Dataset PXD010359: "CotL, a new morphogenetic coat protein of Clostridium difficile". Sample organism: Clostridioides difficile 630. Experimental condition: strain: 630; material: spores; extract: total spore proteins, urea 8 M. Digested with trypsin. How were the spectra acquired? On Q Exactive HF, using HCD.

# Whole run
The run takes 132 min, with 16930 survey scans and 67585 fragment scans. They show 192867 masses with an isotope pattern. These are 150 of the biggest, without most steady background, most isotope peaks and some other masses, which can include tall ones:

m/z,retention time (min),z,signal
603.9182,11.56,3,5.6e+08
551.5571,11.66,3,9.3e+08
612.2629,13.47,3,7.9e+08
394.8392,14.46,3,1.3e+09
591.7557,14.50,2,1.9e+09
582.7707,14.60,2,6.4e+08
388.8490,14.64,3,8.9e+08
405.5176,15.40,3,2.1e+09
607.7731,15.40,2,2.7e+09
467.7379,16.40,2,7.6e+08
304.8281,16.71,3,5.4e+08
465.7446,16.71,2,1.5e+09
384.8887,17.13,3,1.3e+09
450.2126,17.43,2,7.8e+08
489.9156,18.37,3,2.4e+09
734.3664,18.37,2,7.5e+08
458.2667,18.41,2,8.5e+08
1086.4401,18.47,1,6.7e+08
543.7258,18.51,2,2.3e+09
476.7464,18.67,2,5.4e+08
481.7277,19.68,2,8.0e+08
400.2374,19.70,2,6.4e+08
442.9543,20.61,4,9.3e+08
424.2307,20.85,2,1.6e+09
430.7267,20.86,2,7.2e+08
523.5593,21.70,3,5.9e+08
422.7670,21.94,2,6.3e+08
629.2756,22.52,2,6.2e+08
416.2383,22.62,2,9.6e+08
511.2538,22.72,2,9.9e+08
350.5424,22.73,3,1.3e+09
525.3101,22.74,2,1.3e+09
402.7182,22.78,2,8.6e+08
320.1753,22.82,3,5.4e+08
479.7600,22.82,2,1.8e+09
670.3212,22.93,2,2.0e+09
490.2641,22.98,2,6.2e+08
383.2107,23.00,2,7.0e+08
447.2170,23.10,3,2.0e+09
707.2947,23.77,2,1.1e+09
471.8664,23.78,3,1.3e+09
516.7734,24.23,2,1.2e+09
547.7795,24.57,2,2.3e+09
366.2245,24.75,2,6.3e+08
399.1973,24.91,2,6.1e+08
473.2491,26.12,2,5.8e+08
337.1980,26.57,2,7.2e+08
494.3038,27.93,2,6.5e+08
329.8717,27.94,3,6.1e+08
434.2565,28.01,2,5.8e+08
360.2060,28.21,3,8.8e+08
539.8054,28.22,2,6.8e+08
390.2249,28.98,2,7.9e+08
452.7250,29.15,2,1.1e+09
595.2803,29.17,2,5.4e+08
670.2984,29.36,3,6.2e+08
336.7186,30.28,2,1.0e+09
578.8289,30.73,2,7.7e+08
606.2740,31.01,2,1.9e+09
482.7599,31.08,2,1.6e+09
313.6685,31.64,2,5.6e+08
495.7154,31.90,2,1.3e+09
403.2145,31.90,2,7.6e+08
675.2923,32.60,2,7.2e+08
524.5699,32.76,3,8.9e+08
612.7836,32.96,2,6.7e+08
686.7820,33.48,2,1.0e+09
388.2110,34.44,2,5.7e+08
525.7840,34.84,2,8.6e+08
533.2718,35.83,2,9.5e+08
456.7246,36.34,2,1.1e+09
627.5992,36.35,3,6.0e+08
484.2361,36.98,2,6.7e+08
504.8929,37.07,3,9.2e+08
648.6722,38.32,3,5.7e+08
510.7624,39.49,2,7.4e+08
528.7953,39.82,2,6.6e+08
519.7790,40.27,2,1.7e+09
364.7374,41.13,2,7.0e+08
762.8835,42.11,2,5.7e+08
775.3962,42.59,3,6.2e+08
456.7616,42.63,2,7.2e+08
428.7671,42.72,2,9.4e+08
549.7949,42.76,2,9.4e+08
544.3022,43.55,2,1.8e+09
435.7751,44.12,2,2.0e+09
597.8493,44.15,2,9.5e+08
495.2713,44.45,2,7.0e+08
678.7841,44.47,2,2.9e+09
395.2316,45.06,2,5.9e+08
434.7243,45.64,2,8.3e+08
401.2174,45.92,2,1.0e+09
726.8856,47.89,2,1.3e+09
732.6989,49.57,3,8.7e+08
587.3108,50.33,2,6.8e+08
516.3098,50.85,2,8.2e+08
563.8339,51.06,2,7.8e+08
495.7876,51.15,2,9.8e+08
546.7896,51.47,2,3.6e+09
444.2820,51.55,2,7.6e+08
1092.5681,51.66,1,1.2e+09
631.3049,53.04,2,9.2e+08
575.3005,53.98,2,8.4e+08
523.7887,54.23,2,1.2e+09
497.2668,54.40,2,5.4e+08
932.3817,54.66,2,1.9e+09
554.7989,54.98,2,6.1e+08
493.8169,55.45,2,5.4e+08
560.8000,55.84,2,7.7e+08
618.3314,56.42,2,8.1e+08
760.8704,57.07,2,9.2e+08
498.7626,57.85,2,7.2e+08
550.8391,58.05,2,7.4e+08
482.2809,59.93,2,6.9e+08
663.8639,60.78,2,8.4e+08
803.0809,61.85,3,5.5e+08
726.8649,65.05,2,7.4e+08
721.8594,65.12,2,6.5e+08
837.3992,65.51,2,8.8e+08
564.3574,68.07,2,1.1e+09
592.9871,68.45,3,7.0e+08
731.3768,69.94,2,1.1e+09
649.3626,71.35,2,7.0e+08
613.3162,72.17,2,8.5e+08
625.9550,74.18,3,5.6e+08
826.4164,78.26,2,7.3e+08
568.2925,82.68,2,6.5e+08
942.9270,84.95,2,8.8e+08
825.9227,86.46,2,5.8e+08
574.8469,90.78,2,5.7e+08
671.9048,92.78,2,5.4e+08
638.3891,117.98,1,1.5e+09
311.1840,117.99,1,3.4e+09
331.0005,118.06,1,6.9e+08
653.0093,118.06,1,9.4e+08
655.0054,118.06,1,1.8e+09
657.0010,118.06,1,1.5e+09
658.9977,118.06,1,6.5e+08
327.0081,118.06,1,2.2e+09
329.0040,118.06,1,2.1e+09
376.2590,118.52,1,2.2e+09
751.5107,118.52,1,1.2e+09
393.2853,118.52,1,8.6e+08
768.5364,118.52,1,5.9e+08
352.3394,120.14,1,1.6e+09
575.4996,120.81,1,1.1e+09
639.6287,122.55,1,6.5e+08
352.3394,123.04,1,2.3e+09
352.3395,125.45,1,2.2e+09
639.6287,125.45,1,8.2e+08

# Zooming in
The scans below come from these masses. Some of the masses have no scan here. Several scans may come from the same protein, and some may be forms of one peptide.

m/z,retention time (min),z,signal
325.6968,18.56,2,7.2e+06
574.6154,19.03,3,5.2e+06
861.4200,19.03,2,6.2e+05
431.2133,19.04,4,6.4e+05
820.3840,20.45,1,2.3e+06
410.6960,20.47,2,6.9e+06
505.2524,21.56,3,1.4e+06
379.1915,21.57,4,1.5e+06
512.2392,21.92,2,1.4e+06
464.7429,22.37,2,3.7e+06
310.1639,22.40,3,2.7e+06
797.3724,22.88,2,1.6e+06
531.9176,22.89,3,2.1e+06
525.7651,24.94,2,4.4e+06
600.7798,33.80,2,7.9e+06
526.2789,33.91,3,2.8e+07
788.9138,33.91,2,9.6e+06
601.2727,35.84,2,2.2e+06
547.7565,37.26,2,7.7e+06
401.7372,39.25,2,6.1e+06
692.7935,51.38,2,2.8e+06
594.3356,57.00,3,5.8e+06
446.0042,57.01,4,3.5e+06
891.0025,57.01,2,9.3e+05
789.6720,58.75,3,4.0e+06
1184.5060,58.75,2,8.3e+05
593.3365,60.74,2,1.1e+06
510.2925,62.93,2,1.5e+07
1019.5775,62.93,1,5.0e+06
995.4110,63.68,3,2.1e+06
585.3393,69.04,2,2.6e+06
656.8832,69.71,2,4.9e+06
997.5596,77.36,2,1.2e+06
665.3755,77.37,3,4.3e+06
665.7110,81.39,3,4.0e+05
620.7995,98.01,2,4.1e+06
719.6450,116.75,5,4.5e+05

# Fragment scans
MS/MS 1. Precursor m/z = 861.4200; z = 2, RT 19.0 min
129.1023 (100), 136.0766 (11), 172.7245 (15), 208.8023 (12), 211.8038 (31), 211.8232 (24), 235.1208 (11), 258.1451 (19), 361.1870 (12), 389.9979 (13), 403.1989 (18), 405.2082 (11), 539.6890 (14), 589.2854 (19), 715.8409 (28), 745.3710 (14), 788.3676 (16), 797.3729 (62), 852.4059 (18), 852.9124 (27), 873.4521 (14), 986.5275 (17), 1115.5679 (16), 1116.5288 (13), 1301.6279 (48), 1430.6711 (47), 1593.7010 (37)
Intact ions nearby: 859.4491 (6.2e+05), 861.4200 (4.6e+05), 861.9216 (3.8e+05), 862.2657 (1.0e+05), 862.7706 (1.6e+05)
Likeliest peptide: KYEGEELQRPSEEK
How sure: 99%
Assignments: y5 at 589.2854; y7 at 873.4521; y8 at 986.5275; y9 at 1115.5679; y11 at 1301.6279; y12 at 1430.6711; y12++ at 715.8409; y13++ at 797.3729; b13++ at 788.3676; y1-H2O at 129.1023; y2-H2O at 258.1451; b3-H2O at 403.1989; b9-NH3 at 1116.5288; parent-H2O++ at 852.4059; parent-NH3++ at 852.9124; immonium Y at 136.0766

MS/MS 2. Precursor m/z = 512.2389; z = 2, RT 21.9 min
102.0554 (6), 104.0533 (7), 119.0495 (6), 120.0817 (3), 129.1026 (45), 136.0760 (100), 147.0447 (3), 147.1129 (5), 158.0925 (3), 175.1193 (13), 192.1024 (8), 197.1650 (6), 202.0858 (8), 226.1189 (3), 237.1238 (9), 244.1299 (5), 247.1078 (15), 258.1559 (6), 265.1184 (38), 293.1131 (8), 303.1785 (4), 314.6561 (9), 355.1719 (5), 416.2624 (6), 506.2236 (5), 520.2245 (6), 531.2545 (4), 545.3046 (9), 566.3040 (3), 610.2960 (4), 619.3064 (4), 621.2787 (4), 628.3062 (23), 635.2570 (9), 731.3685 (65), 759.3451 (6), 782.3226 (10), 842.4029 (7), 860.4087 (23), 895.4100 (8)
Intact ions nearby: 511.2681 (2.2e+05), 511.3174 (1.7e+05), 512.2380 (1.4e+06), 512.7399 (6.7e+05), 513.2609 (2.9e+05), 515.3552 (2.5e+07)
Likeliest peptide: YEGEELQR
How sure: 99%
Assignments: y1 at 175.1193; y2 at 303.1785; y3 at 416.2624; y4 at 545.3046; y6 at 731.3685; y7 at 860.4087; b2 at 293.1131; y1-NH3 at 158.0925; y7-H2O at 842.4029; a2 at 265.1184; immonium E at 102.0554; immonium Y at 136.0760

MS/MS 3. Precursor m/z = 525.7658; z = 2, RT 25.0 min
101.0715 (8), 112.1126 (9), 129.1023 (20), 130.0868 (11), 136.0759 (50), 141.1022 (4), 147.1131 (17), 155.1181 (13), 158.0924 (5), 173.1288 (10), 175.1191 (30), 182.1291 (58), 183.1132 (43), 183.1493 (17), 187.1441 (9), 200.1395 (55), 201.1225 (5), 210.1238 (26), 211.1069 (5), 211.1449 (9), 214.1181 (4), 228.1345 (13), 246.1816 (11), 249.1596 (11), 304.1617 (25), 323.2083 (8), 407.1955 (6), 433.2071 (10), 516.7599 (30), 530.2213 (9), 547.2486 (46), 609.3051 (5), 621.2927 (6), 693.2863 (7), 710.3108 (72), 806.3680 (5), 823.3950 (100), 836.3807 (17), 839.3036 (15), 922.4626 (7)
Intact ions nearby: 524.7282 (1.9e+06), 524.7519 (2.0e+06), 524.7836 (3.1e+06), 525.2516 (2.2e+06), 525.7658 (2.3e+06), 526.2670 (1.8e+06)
Likeliest peptide: QVLYNEER
How sure: 99%
Assignments: y1 at 175.1191; y2 at 304.1617; y3 at 433.2071; y4 at 547.2486; y5 at 710.3108; y6 at 823.3950; y7 at 922.4626; b2 at 228.1345; y1-NH3 at 158.0924; y4-NH3 at 530.2213; y5-NH3 at 693.2863; y6-NH3 at 806.3680; b2-H2O at 210.1238; b2-NH3 at 211.1069; b3-H2O at 323.2083; a1 at 101.0715; a2 at 200.1395; parent-H2O++ at 516.7599; immonium Y at 136.0759

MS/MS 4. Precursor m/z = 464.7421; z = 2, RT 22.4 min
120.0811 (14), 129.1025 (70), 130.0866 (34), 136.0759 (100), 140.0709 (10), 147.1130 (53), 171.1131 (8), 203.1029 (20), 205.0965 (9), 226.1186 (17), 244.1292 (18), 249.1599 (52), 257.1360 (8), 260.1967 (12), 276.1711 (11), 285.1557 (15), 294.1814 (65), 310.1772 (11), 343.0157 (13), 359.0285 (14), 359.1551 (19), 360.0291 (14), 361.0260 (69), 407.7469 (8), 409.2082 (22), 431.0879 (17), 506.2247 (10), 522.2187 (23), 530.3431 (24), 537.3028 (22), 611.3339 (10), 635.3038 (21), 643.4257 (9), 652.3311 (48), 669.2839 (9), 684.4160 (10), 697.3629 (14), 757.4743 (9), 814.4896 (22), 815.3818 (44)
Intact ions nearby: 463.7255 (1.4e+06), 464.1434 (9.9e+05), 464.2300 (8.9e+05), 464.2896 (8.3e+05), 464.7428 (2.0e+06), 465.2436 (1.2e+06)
Likeliest peptide: LYDKDFK
How sure: 99%
Assignments: y1 at 147.1130; y2 at 294.1814; y3 at 409.2082; y4 at 537.3028; y5 at 652.3311; b5 at 635.3038; y1-H2O at 129.1025; y1-NH3 at 130.0866; y2-H2O at 276.1711; a2 at 249.1599; internal DK at 244.1292; internal DKD at 359.1551; internal DKDF at 506.2247; internal YDKD at 522.2187; immonium F at 120.0811; immonium Y at 136.0759

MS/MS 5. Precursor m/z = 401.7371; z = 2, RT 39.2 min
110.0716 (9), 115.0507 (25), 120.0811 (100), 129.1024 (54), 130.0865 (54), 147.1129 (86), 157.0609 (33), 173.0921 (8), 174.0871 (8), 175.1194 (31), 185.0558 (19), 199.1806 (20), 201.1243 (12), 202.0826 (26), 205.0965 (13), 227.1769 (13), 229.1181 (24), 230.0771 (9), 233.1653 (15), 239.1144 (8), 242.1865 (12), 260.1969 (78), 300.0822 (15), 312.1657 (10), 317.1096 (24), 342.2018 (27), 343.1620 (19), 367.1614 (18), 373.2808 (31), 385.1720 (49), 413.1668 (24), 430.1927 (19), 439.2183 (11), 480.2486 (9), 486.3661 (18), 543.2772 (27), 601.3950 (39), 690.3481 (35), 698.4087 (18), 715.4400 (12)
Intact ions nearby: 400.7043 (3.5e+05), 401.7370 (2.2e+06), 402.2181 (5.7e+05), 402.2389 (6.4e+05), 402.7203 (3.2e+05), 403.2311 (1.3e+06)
Likeliest peptide: SNDLILK
How sure: 95%
Assignments: y1 at 147.1129; y2 at 260.1969; y3 at 373.2808; y4 at 486.3661; y5 at 601.3950; y6 at 715.4400; b2 at 202.0826; b3 at 317.1096; b4 at 430.1927; b5 at 543.2772; y1-H2O at 129.1024; y1-NH3 at 130.0865; y2-H2O at 242.1865; y6-NH3 at 698.4087; b2-NH3 at 185.0558; b3-NH3 at 300.0822; b4-NH3 at 413.1668; a2 at 174.0871; internal LI-CO at 199.1806; internal DL-CO at 201.1243; internal LI at 227.1769; internal DL at 229.1181; internal ND at 230.0771; internal DLI at 342.2018; internal NDL at 343.1620

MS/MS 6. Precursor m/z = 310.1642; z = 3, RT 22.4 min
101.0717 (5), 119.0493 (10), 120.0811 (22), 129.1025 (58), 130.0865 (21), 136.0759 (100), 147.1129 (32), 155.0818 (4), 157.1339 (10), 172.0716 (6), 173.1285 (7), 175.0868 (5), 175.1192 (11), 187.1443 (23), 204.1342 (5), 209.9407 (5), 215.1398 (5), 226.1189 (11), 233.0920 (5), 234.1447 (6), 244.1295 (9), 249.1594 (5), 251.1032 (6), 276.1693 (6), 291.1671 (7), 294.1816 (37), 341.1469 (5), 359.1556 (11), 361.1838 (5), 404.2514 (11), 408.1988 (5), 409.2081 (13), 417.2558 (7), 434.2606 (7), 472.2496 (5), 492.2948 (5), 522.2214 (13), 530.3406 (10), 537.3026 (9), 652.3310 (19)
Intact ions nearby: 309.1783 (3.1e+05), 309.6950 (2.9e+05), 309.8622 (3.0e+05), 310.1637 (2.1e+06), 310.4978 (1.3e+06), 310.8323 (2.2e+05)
The same neutral mass as scan 4, at another charge and at about the same time. Recurring here: that scan's y1, y2, y3, y4 and y5.
Likeliest peptide: LYDKDFK
How sure: 99%
Assignments: y1 at 147.1129; y2 at 294.1816; y3 at 409.2081; y4 at 537.3026; y5 at 652.3310; y6++ at 408.1988; y1-H2O at 129.1025; y1-NH3 at 130.0865; y2-H2O at 276.1693; a2 at 249.1594; internal DK at 244.1295; internal DKD at 359.1556; internal YDKD at 522.2214; immonium F at 120.0811; immonium Y at 136.0759

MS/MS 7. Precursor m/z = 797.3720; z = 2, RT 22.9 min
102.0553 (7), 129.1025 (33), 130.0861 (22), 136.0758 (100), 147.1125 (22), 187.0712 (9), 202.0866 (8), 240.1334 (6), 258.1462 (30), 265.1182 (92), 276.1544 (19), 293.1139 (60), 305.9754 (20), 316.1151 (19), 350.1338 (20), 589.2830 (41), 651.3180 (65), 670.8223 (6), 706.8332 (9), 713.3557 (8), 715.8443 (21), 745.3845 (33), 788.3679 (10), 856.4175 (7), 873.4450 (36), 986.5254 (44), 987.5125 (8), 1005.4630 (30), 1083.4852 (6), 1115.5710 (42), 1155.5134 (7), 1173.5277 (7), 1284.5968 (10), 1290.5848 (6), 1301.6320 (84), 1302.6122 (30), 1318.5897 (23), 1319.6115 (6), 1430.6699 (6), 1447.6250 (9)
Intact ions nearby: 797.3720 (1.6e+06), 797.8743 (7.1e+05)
Against scan 1, the neutral mass is about 128.10 Da lighter. The peaks in common include scan 1's y5, y7, y8, y9, y11, y12 and y12++.
Likeliest peptide: YEGEELQRPSEEK
How sure: 99%
Assignments: y1 at 147.1125; y2 at 276.1544; y5 at 589.2830; y6 at 745.3845; y7 at 873.4450; y8 at 986.5254; y9 at 1115.5710; y11 at 1301.6320; y11++ at 651.3180; y12 at 1430.6699; y12++ at 715.8443; b2 at 293.1139; b3 at 350.1338; b8 at 1005.4630; b11 at 1318.5897; b12 at 1447.6250; y1-H2O at 129.1025; y1-NH3 at 130.0861; y2-H2O at 258.1462; y7-NH3 at 856.4175; y11-NH3 at 1284.5968; y12-H2O++ at 706.8332; a2 at 265.1182; parent-H2O++ at 788.3679; internal EG at 187.0712; internal EGE at 316.1151; immonium E at 102.0553; immonium Y at 136.0758

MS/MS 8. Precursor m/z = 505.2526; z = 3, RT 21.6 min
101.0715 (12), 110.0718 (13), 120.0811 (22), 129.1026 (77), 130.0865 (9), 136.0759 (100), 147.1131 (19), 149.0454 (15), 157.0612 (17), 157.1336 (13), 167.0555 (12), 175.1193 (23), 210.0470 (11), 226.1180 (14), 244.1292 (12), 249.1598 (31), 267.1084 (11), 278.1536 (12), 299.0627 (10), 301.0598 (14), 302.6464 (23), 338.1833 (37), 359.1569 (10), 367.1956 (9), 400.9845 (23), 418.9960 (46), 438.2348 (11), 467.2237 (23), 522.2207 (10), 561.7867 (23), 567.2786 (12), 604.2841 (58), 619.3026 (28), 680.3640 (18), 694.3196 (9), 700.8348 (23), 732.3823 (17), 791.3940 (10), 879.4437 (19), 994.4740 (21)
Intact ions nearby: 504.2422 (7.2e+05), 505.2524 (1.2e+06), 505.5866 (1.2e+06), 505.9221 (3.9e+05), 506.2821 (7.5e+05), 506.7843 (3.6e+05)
Against scan 6, the neutral mass is about 585.27 Da heavier. Shifted by that mass, divided by the ion's charge: scan 6's y1 to 732.3823 (y5 here), y2 to 879.4437 (y6 here), y3 to 994.4740 (y7 here), y6++ to 700.8348 (y10++ here).
Likeliest peptide: LYDKDFKHEYR
How sure: 99%
Assignments: y1 at 175.1193; y2 at 338.1833; y3 at 467.2237; y4 at 604.2841; y4++ at 302.6464; y5 at 732.3823; y6 at 879.4437; y7 at 994.4740; y8++ at 561.7867; y9++ at 619.3026; y10++ at 700.8348; a2 at 249.1598; internal DK at 244.1292; internal HE at 267.1084; internal DKD at 359.1569; internal YDKD at 522.2207; immonium H at 110.0718; immonium F at 120.0811; immonium Y at 136.0759

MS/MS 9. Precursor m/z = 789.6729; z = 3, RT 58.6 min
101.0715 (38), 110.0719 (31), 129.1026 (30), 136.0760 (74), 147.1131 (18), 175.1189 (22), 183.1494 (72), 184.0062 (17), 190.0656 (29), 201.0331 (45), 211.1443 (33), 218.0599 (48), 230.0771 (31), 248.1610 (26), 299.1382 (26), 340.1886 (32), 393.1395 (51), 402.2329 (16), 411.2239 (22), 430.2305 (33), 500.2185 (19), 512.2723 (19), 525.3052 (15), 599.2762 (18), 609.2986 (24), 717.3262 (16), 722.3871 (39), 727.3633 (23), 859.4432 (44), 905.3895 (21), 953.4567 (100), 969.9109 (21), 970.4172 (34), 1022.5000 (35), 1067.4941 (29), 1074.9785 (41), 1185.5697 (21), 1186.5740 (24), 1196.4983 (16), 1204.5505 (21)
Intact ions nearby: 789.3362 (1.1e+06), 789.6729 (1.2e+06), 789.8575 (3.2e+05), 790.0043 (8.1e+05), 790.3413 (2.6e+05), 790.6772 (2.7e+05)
Likeliest peptide: GC(cam)PLEC(cam)VWC(cam)HNPESQTYTK via the M+1 peak
How sure: 99%
Assignments: y1 at 147.1131; y2 at 248.1610; y3 at 411.2239; y4 at 512.2723; y6 at 727.3633; y8 at 953.4567; y9 at 1067.4941; y10 at 1204.5505; y14++ at 905.3895; y15++ at 969.9109; y17++ at 1074.9785; b2 at 218.0599; y1-H2O at 129.1026; a2 at 190.0656; internal PL-CO at 183.1494; internal PL at 211.1443; internal PLE at 340.1886; internal C(cam)PLE at 500.2185; immonium Q at 101.0715; immonium H at 110.0719; immonium Y at 136.0760; y15++ isotope at 970.4172

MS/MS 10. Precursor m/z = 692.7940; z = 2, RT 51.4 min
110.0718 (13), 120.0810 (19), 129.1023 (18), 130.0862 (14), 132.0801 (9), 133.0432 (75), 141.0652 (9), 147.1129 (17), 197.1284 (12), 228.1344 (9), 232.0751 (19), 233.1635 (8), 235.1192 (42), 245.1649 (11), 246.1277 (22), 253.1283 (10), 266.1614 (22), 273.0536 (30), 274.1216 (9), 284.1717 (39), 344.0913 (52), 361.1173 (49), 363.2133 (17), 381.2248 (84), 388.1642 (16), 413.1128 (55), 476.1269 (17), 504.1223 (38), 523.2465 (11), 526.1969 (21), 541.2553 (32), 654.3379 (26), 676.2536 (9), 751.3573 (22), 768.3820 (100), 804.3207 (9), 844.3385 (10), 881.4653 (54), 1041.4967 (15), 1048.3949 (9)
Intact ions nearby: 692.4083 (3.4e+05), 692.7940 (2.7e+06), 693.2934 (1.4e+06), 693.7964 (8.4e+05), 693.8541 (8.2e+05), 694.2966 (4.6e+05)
Likeliest peptide: C(pyrocam)EAC(cam)INIC(cam)PHK
How sure: 75%
Could also be: another sequence or form (25%)
Assignments: y1 at 147.1129; y2 at 284.1717; y3 at 381.2248; y4 at 541.2553; y5 at 654.3379; y6 at 768.3820; y7 at 881.4653; y8 at 1041.4967; b2 at 273.0536; b3 at 344.0913; b4 at 504.1223; b7 at 844.3385; y1-H2O at 129.1023; y1-NH3 at 130.0862; y2-H2O at 266.1614; y3-H2O at 363.2133; y4-H2O at 523.2465; y6-NH3 at 751.3573; a4 at 476.1269; internal IN at 228.1344; internal AC(cam) at 232.0751; internal PH at 235.1192; internal C(cam)I-CO at 246.1277; internal C(cam)I at 274.1216; internal EAC(cam) at 361.1173; internal C(cam)IN at 388.1642; immonium H at 110.0718; immonium C(cam) at 133.0432

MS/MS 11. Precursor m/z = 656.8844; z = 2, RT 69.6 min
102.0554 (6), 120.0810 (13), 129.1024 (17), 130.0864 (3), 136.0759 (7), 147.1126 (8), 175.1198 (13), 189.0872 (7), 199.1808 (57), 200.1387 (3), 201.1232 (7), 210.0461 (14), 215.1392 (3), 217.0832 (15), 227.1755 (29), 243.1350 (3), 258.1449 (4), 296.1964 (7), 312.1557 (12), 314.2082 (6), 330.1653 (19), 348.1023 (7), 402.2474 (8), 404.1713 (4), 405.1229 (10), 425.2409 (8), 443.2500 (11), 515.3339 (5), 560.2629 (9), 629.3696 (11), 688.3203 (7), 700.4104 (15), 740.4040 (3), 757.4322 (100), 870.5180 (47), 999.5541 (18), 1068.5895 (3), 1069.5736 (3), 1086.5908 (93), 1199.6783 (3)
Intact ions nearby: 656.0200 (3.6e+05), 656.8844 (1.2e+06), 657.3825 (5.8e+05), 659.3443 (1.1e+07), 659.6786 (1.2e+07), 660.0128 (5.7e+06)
Likeliest peptide: ILSELGANINIR
How sure: 99%
Assignments: y1 at 175.1198; y3 at 402.2474; y4 at 515.3339; y5 at 629.3696; y6 at 700.4104; y7 at 757.4322; y8 at 870.5180; y9 at 999.5541; y10 at 1086.5908; y11 at 1199.6783; b2 at 227.1755; b3 at 314.2082; b4 at 443.2500; y7-NH3 at 740.4040; y10-H2O at 1068.5895; y10-NH3 at 1069.5736; b3-H2O at 296.1964; b4-H2O at 425.2409; a2 at 199.1808; internal SE-CO at 189.0872; internal LS at 201.1232; internal EL-CO at 215.1392; internal SE at 217.0832; internal EL at 243.1350; internal LSE-H2O at 312.1557; internal LSE at 330.1653; immonium E at 102.0554

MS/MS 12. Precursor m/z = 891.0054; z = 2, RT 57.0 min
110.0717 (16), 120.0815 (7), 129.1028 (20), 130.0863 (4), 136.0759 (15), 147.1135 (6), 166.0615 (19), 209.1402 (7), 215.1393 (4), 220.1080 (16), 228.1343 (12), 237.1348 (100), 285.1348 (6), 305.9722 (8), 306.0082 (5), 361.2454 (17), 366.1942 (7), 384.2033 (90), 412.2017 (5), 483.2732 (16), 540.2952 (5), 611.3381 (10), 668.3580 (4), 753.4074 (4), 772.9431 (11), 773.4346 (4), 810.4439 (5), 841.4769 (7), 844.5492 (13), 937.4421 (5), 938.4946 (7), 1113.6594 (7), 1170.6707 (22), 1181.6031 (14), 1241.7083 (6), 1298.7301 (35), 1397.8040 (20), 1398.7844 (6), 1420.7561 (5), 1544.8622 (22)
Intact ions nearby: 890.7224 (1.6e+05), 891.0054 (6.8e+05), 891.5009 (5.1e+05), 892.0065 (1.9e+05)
Likeliest peptide: VHFVGAGPGDKELITLK
How sure: 99%
Assignments: y1 at 147.1135; y3 at 361.2454; y7 at 844.5492; y10 at 1113.6594; y11 at 1170.6707; y12 at 1241.7083; y13 at 1298.7301; y14 at 1397.8040; y15 at 1544.8622; y15++ at 772.9431; y16++ at 841.4769; b2 at 237.1348; b3 at 384.2033; b4 at 483.2732; b5 at 540.2952; b6 at 611.3381; b7 at 668.3580; b10 at 937.4421; b14 at 1420.7561; y1-H2O at 129.1028; y1-NH3 at 130.0863; b3-H2O at 366.1942; a2 at 209.1402; internal IT at 215.1393; internal VGA at 228.1343; internal HF at 285.1348; immonium H at 110.0717; immonium F at 120.0815

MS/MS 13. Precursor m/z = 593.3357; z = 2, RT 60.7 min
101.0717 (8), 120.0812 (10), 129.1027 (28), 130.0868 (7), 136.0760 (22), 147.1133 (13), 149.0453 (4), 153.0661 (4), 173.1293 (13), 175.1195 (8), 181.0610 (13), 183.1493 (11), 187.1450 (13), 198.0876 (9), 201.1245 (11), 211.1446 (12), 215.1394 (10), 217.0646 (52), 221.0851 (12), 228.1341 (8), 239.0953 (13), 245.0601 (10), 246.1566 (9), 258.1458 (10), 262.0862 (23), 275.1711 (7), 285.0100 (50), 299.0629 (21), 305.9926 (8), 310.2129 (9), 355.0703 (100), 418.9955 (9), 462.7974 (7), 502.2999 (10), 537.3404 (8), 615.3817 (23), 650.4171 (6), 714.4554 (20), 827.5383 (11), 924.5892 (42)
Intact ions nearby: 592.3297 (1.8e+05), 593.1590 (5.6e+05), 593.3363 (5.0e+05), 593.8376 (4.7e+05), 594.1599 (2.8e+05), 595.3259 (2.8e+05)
Likeliest peptide: M(ox)NPLVINLQK
How sure: 99%
Assignments: y1 at 147.1133; y2 at 275.1711; y4 at 502.2999; y5 at 615.3817; y6 at 714.4554; y7 at 827.5383; y8 at 924.5892; y8++ at 462.7974; b2 at 262.0862; y1-H2O at 129.1027; y1-NH3 at 130.0868; y2-NH3 at 258.1458; b2-CH4SO at 198.0876; b2-NH3 at 245.0601; internal PLV at 310.2129; internal PLVIN at 537.3404; immonium Q at 101.0717

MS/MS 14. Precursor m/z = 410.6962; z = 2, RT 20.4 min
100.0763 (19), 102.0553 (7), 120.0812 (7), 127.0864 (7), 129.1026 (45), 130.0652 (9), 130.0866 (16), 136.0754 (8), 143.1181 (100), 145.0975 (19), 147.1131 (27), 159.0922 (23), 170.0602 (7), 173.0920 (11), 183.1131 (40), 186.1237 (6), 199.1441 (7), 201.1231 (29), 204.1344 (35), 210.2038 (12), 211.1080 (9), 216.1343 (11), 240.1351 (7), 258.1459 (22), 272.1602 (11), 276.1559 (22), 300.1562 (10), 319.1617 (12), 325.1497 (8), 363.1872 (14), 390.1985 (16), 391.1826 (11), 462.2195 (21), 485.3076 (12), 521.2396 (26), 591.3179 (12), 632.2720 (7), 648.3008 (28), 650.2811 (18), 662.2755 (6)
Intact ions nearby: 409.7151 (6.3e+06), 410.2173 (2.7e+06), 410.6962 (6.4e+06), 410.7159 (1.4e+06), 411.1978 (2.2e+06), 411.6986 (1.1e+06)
Likeliest peptide: ATWADEK
How sure: 95%
Assignments: y1 at 147.1131; y2 at 276.1559; y3 at 391.1826; y4 at 462.2195; y5 at 648.3008; b2 at 173.0920; y1-H2O at 129.1026; y1-NH3 at 130.0866; y2-H2O at 258.1459; a2 at 145.0975; immonium E at 102.0553; immonium W at 159.0922

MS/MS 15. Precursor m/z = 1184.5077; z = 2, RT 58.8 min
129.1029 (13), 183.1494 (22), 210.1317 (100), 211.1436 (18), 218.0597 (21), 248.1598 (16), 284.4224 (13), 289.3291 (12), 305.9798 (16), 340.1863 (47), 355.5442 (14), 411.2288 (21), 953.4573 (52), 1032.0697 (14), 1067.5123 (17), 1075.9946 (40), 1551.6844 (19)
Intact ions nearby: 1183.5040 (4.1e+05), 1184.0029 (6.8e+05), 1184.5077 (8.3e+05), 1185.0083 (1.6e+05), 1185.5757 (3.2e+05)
Likeliest peptide: GC(cam)PLEC(cam)VWC(cam)HNPESQTYTK via the M+2 peak
How sure: 90%
Assignments: y2 at 248.1598; y3 at 411.2288; y8 at 953.4573; y9 at 1067.5123; b2 at 218.0597; y1-H2O at 129.1029; internal PLE at 340.1863

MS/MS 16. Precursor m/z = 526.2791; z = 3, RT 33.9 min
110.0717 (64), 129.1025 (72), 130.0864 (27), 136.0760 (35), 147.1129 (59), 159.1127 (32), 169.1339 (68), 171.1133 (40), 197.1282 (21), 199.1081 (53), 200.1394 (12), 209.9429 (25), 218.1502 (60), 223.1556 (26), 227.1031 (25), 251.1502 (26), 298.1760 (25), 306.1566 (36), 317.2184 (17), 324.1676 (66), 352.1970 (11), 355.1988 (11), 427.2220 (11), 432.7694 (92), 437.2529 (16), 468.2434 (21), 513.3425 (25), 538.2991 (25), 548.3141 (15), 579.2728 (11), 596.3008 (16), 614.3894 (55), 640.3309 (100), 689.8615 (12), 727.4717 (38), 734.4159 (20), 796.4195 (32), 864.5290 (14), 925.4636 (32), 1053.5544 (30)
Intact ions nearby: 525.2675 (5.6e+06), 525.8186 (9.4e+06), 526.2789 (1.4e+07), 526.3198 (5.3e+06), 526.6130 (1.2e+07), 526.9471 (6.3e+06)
Likeliest peptide: TPVPEKESIQSYAK
How sure: 99%
Assignments: y1 at 147.1129; y2 at 218.1502; y4 at 468.2434; y5 at 596.3008; y6++ at 355.1988; y7 at 796.4195; y8 at 925.4636; y9 at 1053.5544; y11++ at 640.3309; y11+++ at 427.2220; y12++ at 689.8615; b2 at 199.1081; b3 at 298.1760; y1-H2O at 129.1025; y1-NH3 at 130.0864; y2-H2O at 200.1394; y5-NH3 at 579.2728; a2 at 171.1133; internal PV-CO at 169.1339; internal PV at 197.1282; internal PE at 227.1031; immonium Y at 136.0760

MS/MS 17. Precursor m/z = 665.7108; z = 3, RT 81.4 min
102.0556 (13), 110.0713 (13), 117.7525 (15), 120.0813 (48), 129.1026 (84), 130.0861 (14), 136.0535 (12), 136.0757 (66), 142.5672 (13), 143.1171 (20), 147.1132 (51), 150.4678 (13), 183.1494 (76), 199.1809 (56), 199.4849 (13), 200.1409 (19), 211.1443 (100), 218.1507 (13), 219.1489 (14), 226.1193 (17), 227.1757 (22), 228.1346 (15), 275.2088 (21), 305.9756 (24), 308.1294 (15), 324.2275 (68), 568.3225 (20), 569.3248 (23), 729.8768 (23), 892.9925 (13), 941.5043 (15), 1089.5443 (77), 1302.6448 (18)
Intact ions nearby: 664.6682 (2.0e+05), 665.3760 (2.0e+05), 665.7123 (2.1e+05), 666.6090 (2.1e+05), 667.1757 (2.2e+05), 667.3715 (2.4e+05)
Likeliest peptide: IPLIVGVNVDDENLEVKK via the M+1 peak
How sure: 90%
Assignments: y1 at 147.1132; y2 at 275.2088; y9 at 1089.5443; y11 at 1302.6448; y13++ at 729.8768; b2 at 211.1443; b3 at 324.2275; y1-H2O at 129.1026; y1-NH3 at 130.0861; a2 at 183.1494; internal LI-CO at 199.1809; internal NL-CO at 200.1409; internal LI at 227.1757; internal NL at 228.1346; immonium E at 102.0556

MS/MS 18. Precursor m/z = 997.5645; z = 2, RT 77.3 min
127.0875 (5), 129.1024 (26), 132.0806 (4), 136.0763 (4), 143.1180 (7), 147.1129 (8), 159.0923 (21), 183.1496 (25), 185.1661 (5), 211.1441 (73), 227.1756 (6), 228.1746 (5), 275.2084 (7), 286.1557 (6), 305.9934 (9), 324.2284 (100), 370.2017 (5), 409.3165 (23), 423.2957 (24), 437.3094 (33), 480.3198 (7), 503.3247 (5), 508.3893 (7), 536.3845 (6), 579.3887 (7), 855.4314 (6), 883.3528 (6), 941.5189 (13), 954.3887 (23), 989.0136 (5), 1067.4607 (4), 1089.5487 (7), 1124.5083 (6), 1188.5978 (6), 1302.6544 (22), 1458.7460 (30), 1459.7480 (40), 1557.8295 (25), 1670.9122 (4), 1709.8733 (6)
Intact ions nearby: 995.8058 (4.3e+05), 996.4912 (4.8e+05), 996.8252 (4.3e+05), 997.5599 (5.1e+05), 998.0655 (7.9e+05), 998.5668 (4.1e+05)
Likeliest peptide: IPLIVGVNVDDENLEVKK
How sure: 99%
Assignments: y1 at 147.1129; y2 at 275.2084; y4 at 503.3247; y9 at 1089.5487; y10 at 1188.5978; y11 at 1302.6544; y13 at 1458.7460; y14 at 1557.8295; y15 at 1670.9122; b2 at 211.1441; b3 at 324.2284; b4 at 437.3094; b5 at 536.3845; y1-H2O at 129.1024; a2 at 183.1496; a4 at 409.3165; a5 at 508.3893; internal LI at 227.1756; internal PLIV at 423.2957; internal PLIVG at 480.3198; internal PLIVGV at 579.3887; y13 isotope at 1459.7480

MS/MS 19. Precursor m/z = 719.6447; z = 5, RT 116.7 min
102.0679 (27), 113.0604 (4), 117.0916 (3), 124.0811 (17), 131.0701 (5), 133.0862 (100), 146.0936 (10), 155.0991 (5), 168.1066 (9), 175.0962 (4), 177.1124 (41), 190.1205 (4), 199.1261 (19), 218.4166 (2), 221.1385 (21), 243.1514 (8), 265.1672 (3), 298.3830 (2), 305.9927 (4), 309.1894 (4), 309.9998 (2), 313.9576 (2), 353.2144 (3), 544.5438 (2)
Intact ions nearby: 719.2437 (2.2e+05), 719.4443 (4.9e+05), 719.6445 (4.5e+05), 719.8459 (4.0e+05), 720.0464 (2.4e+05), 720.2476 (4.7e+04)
Likeliest peptide: none found

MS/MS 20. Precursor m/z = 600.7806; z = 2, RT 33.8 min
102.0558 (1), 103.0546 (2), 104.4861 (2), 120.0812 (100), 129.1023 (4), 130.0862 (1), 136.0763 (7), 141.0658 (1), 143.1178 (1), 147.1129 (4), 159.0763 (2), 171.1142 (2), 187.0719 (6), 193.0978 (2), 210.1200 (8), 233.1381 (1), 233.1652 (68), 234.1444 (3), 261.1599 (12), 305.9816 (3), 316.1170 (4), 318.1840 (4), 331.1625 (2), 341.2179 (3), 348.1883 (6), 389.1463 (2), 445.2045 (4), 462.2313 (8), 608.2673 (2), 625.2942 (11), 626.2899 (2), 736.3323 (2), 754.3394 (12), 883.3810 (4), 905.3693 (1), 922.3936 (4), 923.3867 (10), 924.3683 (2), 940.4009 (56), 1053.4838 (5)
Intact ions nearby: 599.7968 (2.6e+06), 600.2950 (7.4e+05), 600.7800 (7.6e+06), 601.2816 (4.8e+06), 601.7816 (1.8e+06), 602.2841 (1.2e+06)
Likeliest peptide: FLGEEYNNSK
How sure: 99%
Assignments: y1 at 147.1129; y2 at 234.1444; y3 at 348.1883; y4 at 462.2313; y5 at 625.2942; y6 at 754.3394; y7 at 883.3810; y8 at 940.4009; y9 at 1053.4838; b2 at 261.1599; b3 at 318.1840; y1-H2O at 129.1023; y1-NH3 at 130.0862; y3-NH3 at 331.1625; y4-NH3 at 445.2045; y5-NH3 at 608.2673; y6-H2O at 736.3323; y8-H2O at 922.3936; a2 at 233.1652; internal LG-CO at 143.1178; internal GE-CO at 159.0763; internal LG at 171.1142; internal GE at 187.0719; internal GEE at 316.1170; immonium E at 102.0558; immonium F at 120.0812; immonium Y at 136.0763

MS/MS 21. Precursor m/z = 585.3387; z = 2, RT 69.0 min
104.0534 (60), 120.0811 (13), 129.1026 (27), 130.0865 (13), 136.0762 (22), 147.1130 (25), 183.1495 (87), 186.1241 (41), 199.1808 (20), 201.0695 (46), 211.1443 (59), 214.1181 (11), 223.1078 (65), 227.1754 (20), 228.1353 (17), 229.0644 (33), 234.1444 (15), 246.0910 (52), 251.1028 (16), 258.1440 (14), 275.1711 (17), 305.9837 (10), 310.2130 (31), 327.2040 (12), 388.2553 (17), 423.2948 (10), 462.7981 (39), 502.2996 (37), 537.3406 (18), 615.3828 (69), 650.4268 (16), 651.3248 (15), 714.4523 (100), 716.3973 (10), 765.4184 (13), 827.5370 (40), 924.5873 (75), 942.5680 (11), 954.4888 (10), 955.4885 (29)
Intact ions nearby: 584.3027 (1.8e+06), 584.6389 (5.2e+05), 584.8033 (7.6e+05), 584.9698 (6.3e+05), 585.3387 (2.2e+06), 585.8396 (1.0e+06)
Relative to scan 13, the neutral mass is about 15.99 Da lighter. Shared peaks include scan 13's y1, y2, y4, y5, y6, y7, y8 and y8++. Moved by the same mass: that scan's b2 to 246.0910.
Likeliest peptide: MNPLVINLQK
How sure: 99%
Assignments: y1 at 147.1130; y2 at 275.1711; y3 at 388.2553; y4 at 502.2996; y5 at 615.3828; y6 at 714.4523; y7 at 827.5370; y8 at 924.5873; y8++ at 462.7981; b2 at 246.0910; y1-H2O at 129.1026; y1-NH3 at 130.0865; y2-NH3 at 258.1440; b2-NH3 at 229.0644; internal PL-CO at 183.1495; internal PL at 211.1443; internal IN at 228.1353; internal PLV at 310.2130; internal VIN at 327.2040; internal PLVI at 423.2948; internal PLVIN at 537.3406; internal PLVINL at 650.4268; immonium M at 104.0534

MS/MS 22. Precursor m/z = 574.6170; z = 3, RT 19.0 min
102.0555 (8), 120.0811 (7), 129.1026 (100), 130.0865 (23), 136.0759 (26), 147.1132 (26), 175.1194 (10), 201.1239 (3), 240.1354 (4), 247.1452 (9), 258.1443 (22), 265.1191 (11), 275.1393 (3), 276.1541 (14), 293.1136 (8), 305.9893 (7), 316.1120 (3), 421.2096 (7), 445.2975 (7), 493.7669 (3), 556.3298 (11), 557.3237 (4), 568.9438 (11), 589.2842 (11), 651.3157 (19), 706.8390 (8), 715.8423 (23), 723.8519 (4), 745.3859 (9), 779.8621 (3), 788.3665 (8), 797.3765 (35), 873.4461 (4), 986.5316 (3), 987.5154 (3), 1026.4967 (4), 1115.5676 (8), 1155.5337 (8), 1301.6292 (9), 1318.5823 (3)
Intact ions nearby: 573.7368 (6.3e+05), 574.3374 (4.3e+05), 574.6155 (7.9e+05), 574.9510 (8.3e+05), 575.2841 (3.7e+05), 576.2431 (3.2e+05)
Same neutral mass as scan 1, in a different charge state and at about the same time. Shared peaks include scan 1's b13++, y5, y7, y8, y9, y11, y12++ and y13++.
Likeliest peptide: KYEGEELQRPSEEK
How sure: 99%
Assignments: y1 at 147.1132; y2 at 276.1541; y5 at 589.2842; y6 at 745.3859; y7 at 873.4461; y8 at 986.5316; y8++ at 493.7669; y9 at 1115.5676; y11 at 1301.6292; y11++ at 651.3157; y12++ at 715.8423; y13++ at 797.3765; b3 at 421.2096; b12++ at 723.8519; b13++ at 788.3665; y1-H2O at 129.1026; y1-NH3 at 130.0865; y2-H2O at 258.1443; y12-H2O++ at 706.8390; b2-NH3 at 275.1393; b13-NH3++ at 779.8621; parent-NH3+++ at 568.9438; internal YE-CO at 265.1191; internal YE at 293.1136; internal EGE at 316.1120; immonium E at 102.0555; immonium Y at 136.0759

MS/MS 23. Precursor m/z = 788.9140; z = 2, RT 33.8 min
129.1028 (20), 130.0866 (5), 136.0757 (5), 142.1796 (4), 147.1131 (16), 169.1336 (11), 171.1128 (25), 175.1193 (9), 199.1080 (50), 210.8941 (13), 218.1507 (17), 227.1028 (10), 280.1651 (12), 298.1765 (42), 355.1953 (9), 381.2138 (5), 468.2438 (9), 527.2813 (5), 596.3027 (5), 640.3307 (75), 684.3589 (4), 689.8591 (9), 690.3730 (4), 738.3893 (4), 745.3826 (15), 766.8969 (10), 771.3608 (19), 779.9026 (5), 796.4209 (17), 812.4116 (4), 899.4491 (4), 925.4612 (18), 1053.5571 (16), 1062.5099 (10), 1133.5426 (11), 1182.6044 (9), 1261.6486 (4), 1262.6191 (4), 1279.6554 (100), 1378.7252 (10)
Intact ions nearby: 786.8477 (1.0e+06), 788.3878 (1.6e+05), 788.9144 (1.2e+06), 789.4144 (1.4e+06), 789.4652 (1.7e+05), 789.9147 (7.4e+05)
Same neutral mass as scan 16, in a different charge state and at about the same time. Shared peaks include that scan's y2, y4, y5, y7, y8, y9, y11++ and y12++.
Likeliest peptide: TPVPEKESIQSYAK
How sure: 99%
Assignments: y1 at 147.1131; y2 at 218.1507; y3 at 381.2138; y4 at 468.2438; y5 at 596.3027; y7 at 796.4209; y8 at 925.4612; y9 at 1053.5571; y9++ at 527.2813; y10 at 1182.6044; y11 at 1279.6554; y11++ at 640.3307; y12 at 1378.7252; y12++ at 689.8591; y13++ at 738.3893; b2 at 199.1080; b3 at 298.1765; y1-H2O at 129.1028; y1-NH3 at 130.0866; y11-H2O at 1261.6486; y11-NH3 at 1262.6191; b3-H2O at 280.1651; a2 at 171.1128; parent-H2O++ at 779.9026; internal PE at 227.1028; internal PEK at 355.1953; internal PEKESI at 684.3589; immonium Y at 136.0757

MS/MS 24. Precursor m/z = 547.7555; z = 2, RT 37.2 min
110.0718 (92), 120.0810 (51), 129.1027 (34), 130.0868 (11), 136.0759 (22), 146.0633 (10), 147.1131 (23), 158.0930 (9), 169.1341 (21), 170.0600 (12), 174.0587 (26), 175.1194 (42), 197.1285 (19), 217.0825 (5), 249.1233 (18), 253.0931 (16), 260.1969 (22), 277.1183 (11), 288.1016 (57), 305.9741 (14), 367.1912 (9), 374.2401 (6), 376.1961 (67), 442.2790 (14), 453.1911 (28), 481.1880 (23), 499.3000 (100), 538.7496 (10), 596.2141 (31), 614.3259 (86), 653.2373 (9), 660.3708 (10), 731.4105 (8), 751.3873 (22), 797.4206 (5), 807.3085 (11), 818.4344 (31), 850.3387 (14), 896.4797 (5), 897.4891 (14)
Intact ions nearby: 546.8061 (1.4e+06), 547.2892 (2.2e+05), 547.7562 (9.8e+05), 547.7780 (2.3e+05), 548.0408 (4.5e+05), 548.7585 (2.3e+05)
Likeliest peptide: C(pyrocam)SIHDGPGIR
How sure: 70%
Could also be: another sequence or form (30%)
Assignments: y1 at 175.1194; y4 at 442.2790; y5 at 499.3000; y6 at 614.3259; y7 at 751.3873; y7++ at 376.1961; b4 at 481.1880; b5 at 596.2141; b6 at 653.2373; b8 at 807.3085; y1-NH3 at 158.0930; y7-H2O++ at 367.1912; a4 at 453.1911; parent-H2O++ at 538.7496; internal HD at 253.0931; immonium H at 110.0718

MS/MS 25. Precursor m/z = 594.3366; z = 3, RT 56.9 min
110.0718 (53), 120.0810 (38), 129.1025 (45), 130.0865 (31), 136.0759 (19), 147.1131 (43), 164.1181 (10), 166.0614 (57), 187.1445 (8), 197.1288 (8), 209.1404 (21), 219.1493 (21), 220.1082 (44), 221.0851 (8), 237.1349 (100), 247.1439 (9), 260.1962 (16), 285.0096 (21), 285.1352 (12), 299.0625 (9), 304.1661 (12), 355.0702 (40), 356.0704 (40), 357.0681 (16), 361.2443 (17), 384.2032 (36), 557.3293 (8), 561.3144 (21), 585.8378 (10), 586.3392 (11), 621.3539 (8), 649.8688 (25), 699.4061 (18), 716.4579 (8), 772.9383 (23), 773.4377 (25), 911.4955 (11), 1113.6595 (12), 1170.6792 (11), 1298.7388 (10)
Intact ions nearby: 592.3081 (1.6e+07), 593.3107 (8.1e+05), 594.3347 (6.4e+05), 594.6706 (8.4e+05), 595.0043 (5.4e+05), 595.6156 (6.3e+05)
Same neutral mass as scan 12, in a different charge state and at about the same time. Shared peaks include scan 12's b2, b3, y1, y3, y10, y11, y13 and y15++.
Likeliest peptide: VHFVGAGPGDKELITLK
How sure: 99%
Assignments: y1 at 147.1131; y2 at 260.1962; y3 at 361.2443; y6 at 716.4579; y10 at 1113.6595; y10++ at 557.3293; y11 at 1170.6792; y11++ at 585.8378; y12++ at 621.3539; y13 at 1298.7388; y13++ at 649.8688; y14++ at 699.4061; y15++ at 772.9383; y16+++ at 561.3144; b2 at 237.1349; b3 at 384.2032; y1-H2O at 129.1025; y1-NH3 at 130.0865; a2 at 209.1404; internal FV-CO at 219.1493; internal FV at 247.1439; internal HF at 285.1352; internal FVG at 304.1661; immonium H at 110.0718; immonium F at 120.0810; y11++ isotope at 586.3392; y15++ isotope at 773.4377

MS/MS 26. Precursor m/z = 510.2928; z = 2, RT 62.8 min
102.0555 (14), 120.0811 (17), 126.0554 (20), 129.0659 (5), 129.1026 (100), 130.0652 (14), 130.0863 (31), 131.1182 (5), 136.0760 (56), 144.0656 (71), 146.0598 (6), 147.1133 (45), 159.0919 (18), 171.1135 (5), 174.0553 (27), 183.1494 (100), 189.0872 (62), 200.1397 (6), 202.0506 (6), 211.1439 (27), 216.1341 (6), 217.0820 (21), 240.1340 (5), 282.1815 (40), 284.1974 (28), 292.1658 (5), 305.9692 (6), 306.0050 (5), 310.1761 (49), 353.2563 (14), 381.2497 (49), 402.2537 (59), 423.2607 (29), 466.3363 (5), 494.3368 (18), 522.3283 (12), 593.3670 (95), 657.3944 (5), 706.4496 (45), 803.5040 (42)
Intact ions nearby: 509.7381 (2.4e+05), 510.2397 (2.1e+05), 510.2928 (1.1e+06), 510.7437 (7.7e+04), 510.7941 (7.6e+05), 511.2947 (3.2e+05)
Likeliest peptide: DTPIAVIYK
How sure: 99%
Assignments: y1 at 147.1133; y2 at 310.1761; y3 at 423.2607; y4 at 522.3283; y5 at 593.3670; y6 at 706.4496; y7 at 803.5040; y7++ at 402.2537; b2 at 217.0820; y1-H2O at 129.1026; y1-NH3 at 130.0863; y2-H2O at 292.1658; a2 at 189.0872; internal AV at 171.1135; internal PI-CO at 183.1494; internal PI at 211.1439; internal PIA at 282.1815; internal IAV at 284.1974; internal PIAV at 381.2497; internal PIAVI at 494.3368; internal PIAVIY at 657.3944; immonium Y at 136.0760

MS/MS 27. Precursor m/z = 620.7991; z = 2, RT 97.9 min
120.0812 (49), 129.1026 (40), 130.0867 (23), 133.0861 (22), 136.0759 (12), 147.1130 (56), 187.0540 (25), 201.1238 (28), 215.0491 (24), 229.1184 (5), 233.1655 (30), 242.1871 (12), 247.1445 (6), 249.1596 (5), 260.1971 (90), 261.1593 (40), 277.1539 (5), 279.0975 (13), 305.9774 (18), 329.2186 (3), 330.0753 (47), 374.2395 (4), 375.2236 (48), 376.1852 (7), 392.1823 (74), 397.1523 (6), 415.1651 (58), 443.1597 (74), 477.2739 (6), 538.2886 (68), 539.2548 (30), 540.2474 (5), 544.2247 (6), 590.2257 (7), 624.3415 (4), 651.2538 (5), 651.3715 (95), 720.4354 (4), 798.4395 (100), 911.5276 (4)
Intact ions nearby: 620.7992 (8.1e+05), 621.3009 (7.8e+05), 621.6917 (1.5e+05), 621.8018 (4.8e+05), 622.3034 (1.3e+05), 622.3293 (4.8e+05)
Likeliest peptide: C(pyrocam)ADLFLYDIK
How sure: 75%
Could also be: another sequence or form (25%)
Assignments: y1 at 147.1130; y2 at 260.1971; y3 at 375.2236; y4 at 538.2886; y5 at 651.3715; y6 at 798.4395; y7 at 911.5276; b2 at 215.0491; b3 at 330.0753; b4 at 443.1597; b5 at 590.2257; y1-H2O at 129.1026; y1-NH3 at 130.0867; y2-H2O at 242.1871; a2 at 187.0540; a4 at 415.1651; internal DL-CO at 201.1238; internal DL at 229.1184; internal LF-CO at 233.1655; internal LY-CO at 249.1596; internal LF at 261.1593; internal LY at 277.1539; internal YD at 279.0975; internal DLF at 376.1852; internal LYD at 392.1823; immonium F at 120.0812; immonium Y at 136.0759

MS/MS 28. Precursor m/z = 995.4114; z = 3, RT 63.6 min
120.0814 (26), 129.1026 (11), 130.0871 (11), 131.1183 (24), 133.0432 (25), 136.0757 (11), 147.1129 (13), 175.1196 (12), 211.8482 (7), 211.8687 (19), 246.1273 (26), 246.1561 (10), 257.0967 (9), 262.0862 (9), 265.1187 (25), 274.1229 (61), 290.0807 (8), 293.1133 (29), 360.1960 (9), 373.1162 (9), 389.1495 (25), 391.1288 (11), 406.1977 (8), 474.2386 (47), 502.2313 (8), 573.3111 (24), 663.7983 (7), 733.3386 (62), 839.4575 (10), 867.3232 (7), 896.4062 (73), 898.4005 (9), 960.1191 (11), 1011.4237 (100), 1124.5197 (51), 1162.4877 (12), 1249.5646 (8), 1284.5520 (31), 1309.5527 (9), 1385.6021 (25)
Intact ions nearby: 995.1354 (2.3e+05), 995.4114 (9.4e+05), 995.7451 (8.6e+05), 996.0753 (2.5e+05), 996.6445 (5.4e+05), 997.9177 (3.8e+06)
Likeliest peptide: IC(cam)LDQDKC(cam)EFC(cam)ETC(cam)LDYC(cam)VNNAR via the M+1 peak
How sure: 99%
Assignments: y1 at 175.1196; y2 at 246.1561; y3 at 360.1960; y4 at 474.2386; y5 at 573.3111; y6 at 733.3386; y7 at 896.4062; y8 at 1011.4237; y9 at 1124.5197; y10 at 1284.5520; y11 at 1385.6021; b2 at 274.1229; b4 at 502.2313; b9 at 1162.4877; b10 at 1309.5527; a2 at 246.1273; internal TC(cam) at 262.0862; internal C(cam)E at 290.0807; internal C(cam)ET-H2O at 373.1162; internal C(cam)LD at 389.1495; internal C(cam)ET at 391.1288; immonium F at 120.0814; immonium C(cam) at 133.0432; immonium Y at 136.0757

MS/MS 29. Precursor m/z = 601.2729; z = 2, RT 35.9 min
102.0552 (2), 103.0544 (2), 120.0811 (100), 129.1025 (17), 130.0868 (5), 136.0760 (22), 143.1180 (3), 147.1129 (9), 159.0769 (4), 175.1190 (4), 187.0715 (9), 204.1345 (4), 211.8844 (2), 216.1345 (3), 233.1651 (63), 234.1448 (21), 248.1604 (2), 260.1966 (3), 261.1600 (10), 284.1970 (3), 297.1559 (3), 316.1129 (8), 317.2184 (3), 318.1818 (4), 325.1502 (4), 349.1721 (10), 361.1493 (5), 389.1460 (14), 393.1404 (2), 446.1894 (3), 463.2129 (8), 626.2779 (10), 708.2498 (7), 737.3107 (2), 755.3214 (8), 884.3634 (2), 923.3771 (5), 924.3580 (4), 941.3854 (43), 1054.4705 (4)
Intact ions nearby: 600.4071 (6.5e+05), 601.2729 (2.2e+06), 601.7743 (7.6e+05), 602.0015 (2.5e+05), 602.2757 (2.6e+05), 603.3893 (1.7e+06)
Compared with scan 20, the neutral mass is about 0.98 Da heavier. Recurring here: that scan's b2, b3, y1 and y2. Shifted by that mass: that scan's y3 to 349.1721, y4 to 463.2129, y5 to 626.2779, y6 to 755.3214, y7 to 884.3634.
Likeliest peptide: FLGEEYNN(deam)SK
How sure: 99%
Assignments: y1 at 147.1129; y2 at 234.1448; y3 at 349.1721; y4 at 463.2129; y5 at 626.2779; y6 at 755.3214; y7 at 884.3634; y8 at 941.3854; y9 at 1054.4705; b2 at 261.1600; b3 at 318.1818; y1-H2O at 129.1025; y1-NH3 at 130.0868; y2-H2O at 216.1345; y4-NH3 at 446.1894; y6-H2O at 737.3107; y8-H2O at 923.3771; y8-NH3 at 924.3580; a2 at 233.1651; internal GE-CO at 159.0769; internal GE at 187.0715; internal GEE at 316.1129; internal YNN(deam) at 393.1404; immonium E at 102.0552; immonium F at 120.0811; immonium Y at 136.0760

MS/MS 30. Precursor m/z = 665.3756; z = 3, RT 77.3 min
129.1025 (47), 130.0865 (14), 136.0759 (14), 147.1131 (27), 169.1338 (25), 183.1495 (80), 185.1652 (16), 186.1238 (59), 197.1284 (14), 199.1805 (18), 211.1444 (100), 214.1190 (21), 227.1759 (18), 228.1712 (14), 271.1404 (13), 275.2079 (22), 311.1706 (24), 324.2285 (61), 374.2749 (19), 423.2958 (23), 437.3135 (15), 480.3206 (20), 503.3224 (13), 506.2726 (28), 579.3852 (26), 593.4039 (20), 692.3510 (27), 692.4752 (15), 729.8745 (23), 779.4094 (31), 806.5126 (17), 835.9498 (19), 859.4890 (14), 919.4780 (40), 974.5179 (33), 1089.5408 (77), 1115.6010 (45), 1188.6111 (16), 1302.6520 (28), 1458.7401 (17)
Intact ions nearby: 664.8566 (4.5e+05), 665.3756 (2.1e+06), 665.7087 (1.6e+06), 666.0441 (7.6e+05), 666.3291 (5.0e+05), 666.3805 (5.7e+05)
The same neutral mass as scan 18, in a different charge state and at about the same time. Shared peaks include that scan's b4, y1, y2, y4, y9, y10, y11 and y13.
Likeliest peptide: IPLIVGVNVDDENLEVKK
How sure: 99%
Assignments: y1 at 147.1131; y2 at 275.2079; y3 at 374.2749; y4 at 503.3224; y7 at 859.4890; y8 at 974.5179; y9 at 1089.5408; y10 at 1188.6111; y11 at 1302.6520; y13 at 1458.7401; y13++ at 729.8745; y14++ at 779.4094; y15++ at 835.9498; b2 at 211.1444; b3 at 324.2285; b4 at 437.3135; b6 at 593.4039; b7 at 692.4752; b8 at 806.5126; y1-H2O at 129.1025; y1-NH3 at 130.0865; a2 at 183.1495; internal LI-CO at 199.1805; internal LI at 227.1759; internal VK at 228.1712; internal GVN at 271.1404; internal PLIV at 423.2958; internal PLIVG at 480.3206; internal PLIVGV at 579.3852
Probable co-eluting peptide: NVPVNIWPYAR (2+), giving b2 at 214.1190; b3 at 311.1706; y4 at 506.2726; y5 at 692.3510; y7 at 919.4780; y9 at 1115.6010

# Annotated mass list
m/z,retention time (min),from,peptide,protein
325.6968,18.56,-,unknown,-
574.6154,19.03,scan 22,KYEGEELQRPSEEK,pflE
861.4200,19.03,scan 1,KYEGEELQRPSEEK,pflE
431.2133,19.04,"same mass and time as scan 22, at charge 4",KYEGEELQRPSEEK,pflE
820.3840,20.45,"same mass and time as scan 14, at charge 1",ATWADEK,cbiF
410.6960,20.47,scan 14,ATWADEK,cbiF
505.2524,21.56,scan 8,LYDKDFKHEYR,cbiF
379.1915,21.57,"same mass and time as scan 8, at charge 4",LYDKDFKHEYR,cbiF
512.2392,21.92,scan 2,YEGEELQR,pflE
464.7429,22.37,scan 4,LYDKDFK,cbiF
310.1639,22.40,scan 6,LYDKDFK,cbiF
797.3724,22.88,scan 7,YEGEELQRPSEEK,pflE
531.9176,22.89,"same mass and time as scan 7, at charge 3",YEGEELQRPSEEK,pflE
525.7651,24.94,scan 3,QVLYNEER,pflE
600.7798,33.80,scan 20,FLGEEYNNSK,cbiF
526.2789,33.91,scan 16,TPVPEKESIQSYAK,cbiF
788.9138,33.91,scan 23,TPVPEKESIQSYAK,cbiF
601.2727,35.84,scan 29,FLGEEYNN(deam)SK,cbiF
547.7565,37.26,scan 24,C(pyrocam)SIHDGPGIR (uncertain),"pflE, if the peptide is right"
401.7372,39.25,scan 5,SNDLILK,pflE
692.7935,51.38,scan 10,C(pyrocam)EAC(cam)INIC(cam)PHK (uncertain),"pflE, if the peptide is right"
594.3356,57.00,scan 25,VHFVGAGPGDKELITLK,cbiF
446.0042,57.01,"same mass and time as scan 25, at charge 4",VHFVGAGPGDKELITLK,cbiF
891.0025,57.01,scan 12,VHFVGAGPGDKELITLK,cbiF
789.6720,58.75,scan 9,GC(cam)PLEC(cam)VWC(cam)HNPESQTYTK via the M+1 peak,pflE
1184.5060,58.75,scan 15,GC(cam)PLEC(cam)VWC(cam)HNPESQTYTK via the M+2 peak,pflE
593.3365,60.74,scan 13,M(ox)NPLVINLQK,pflE
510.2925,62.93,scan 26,DTPIAVIYK,cbiF
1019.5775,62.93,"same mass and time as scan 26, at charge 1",DTPIAVIYK,cbiF
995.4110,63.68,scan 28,IC(cam)LDQDKC(cam)EFC(cam)ETC(cam)LDYC(cam)VNNAR via the M+1 peak,pflE
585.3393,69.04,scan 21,MNPLVINLQK,pflE
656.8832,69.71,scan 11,ILSELGANINIR,pflE
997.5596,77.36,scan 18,IPLIVGVNVDDENLEVKK,pflE
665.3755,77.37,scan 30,IPLIVGVNVDDENLEVKK,pflE
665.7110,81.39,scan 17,IPLIVGVNVDDENLEVKK via the M+1 peak,pflE
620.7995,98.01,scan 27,C(pyrocam)ADLFLYDIK (uncertain),"pflE, if the peptide is right"
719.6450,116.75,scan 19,unknown,-

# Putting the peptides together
- Scans 1, 2, 3, 5, 7, 9, 11, 13, 15, 17, 18, 21, 22, 28 and 30: 10 peptides of Trans-4-hydroxy-L-proline dehydratase activating enzyme (pflE, A0A069AMK2). These scans cover residues 1-10, 27-53, 76-98, 199-205, 209-238 and 270-283 of its 302 residues. Scans 10, 24 and 27 may belong here too.
- Scans 4, 6, 8, 12, 14, 16, 20, 23, 25, 26 and 29: 7 peptides of Cobalt-precorrin-4 C(11)-methyltransferase (Cobalt-precorrin-3 methylase) (cbiF, Q180S3). These scans cover residues 4-20, 143-156, 185-200 and 229-249 of its 250 residues.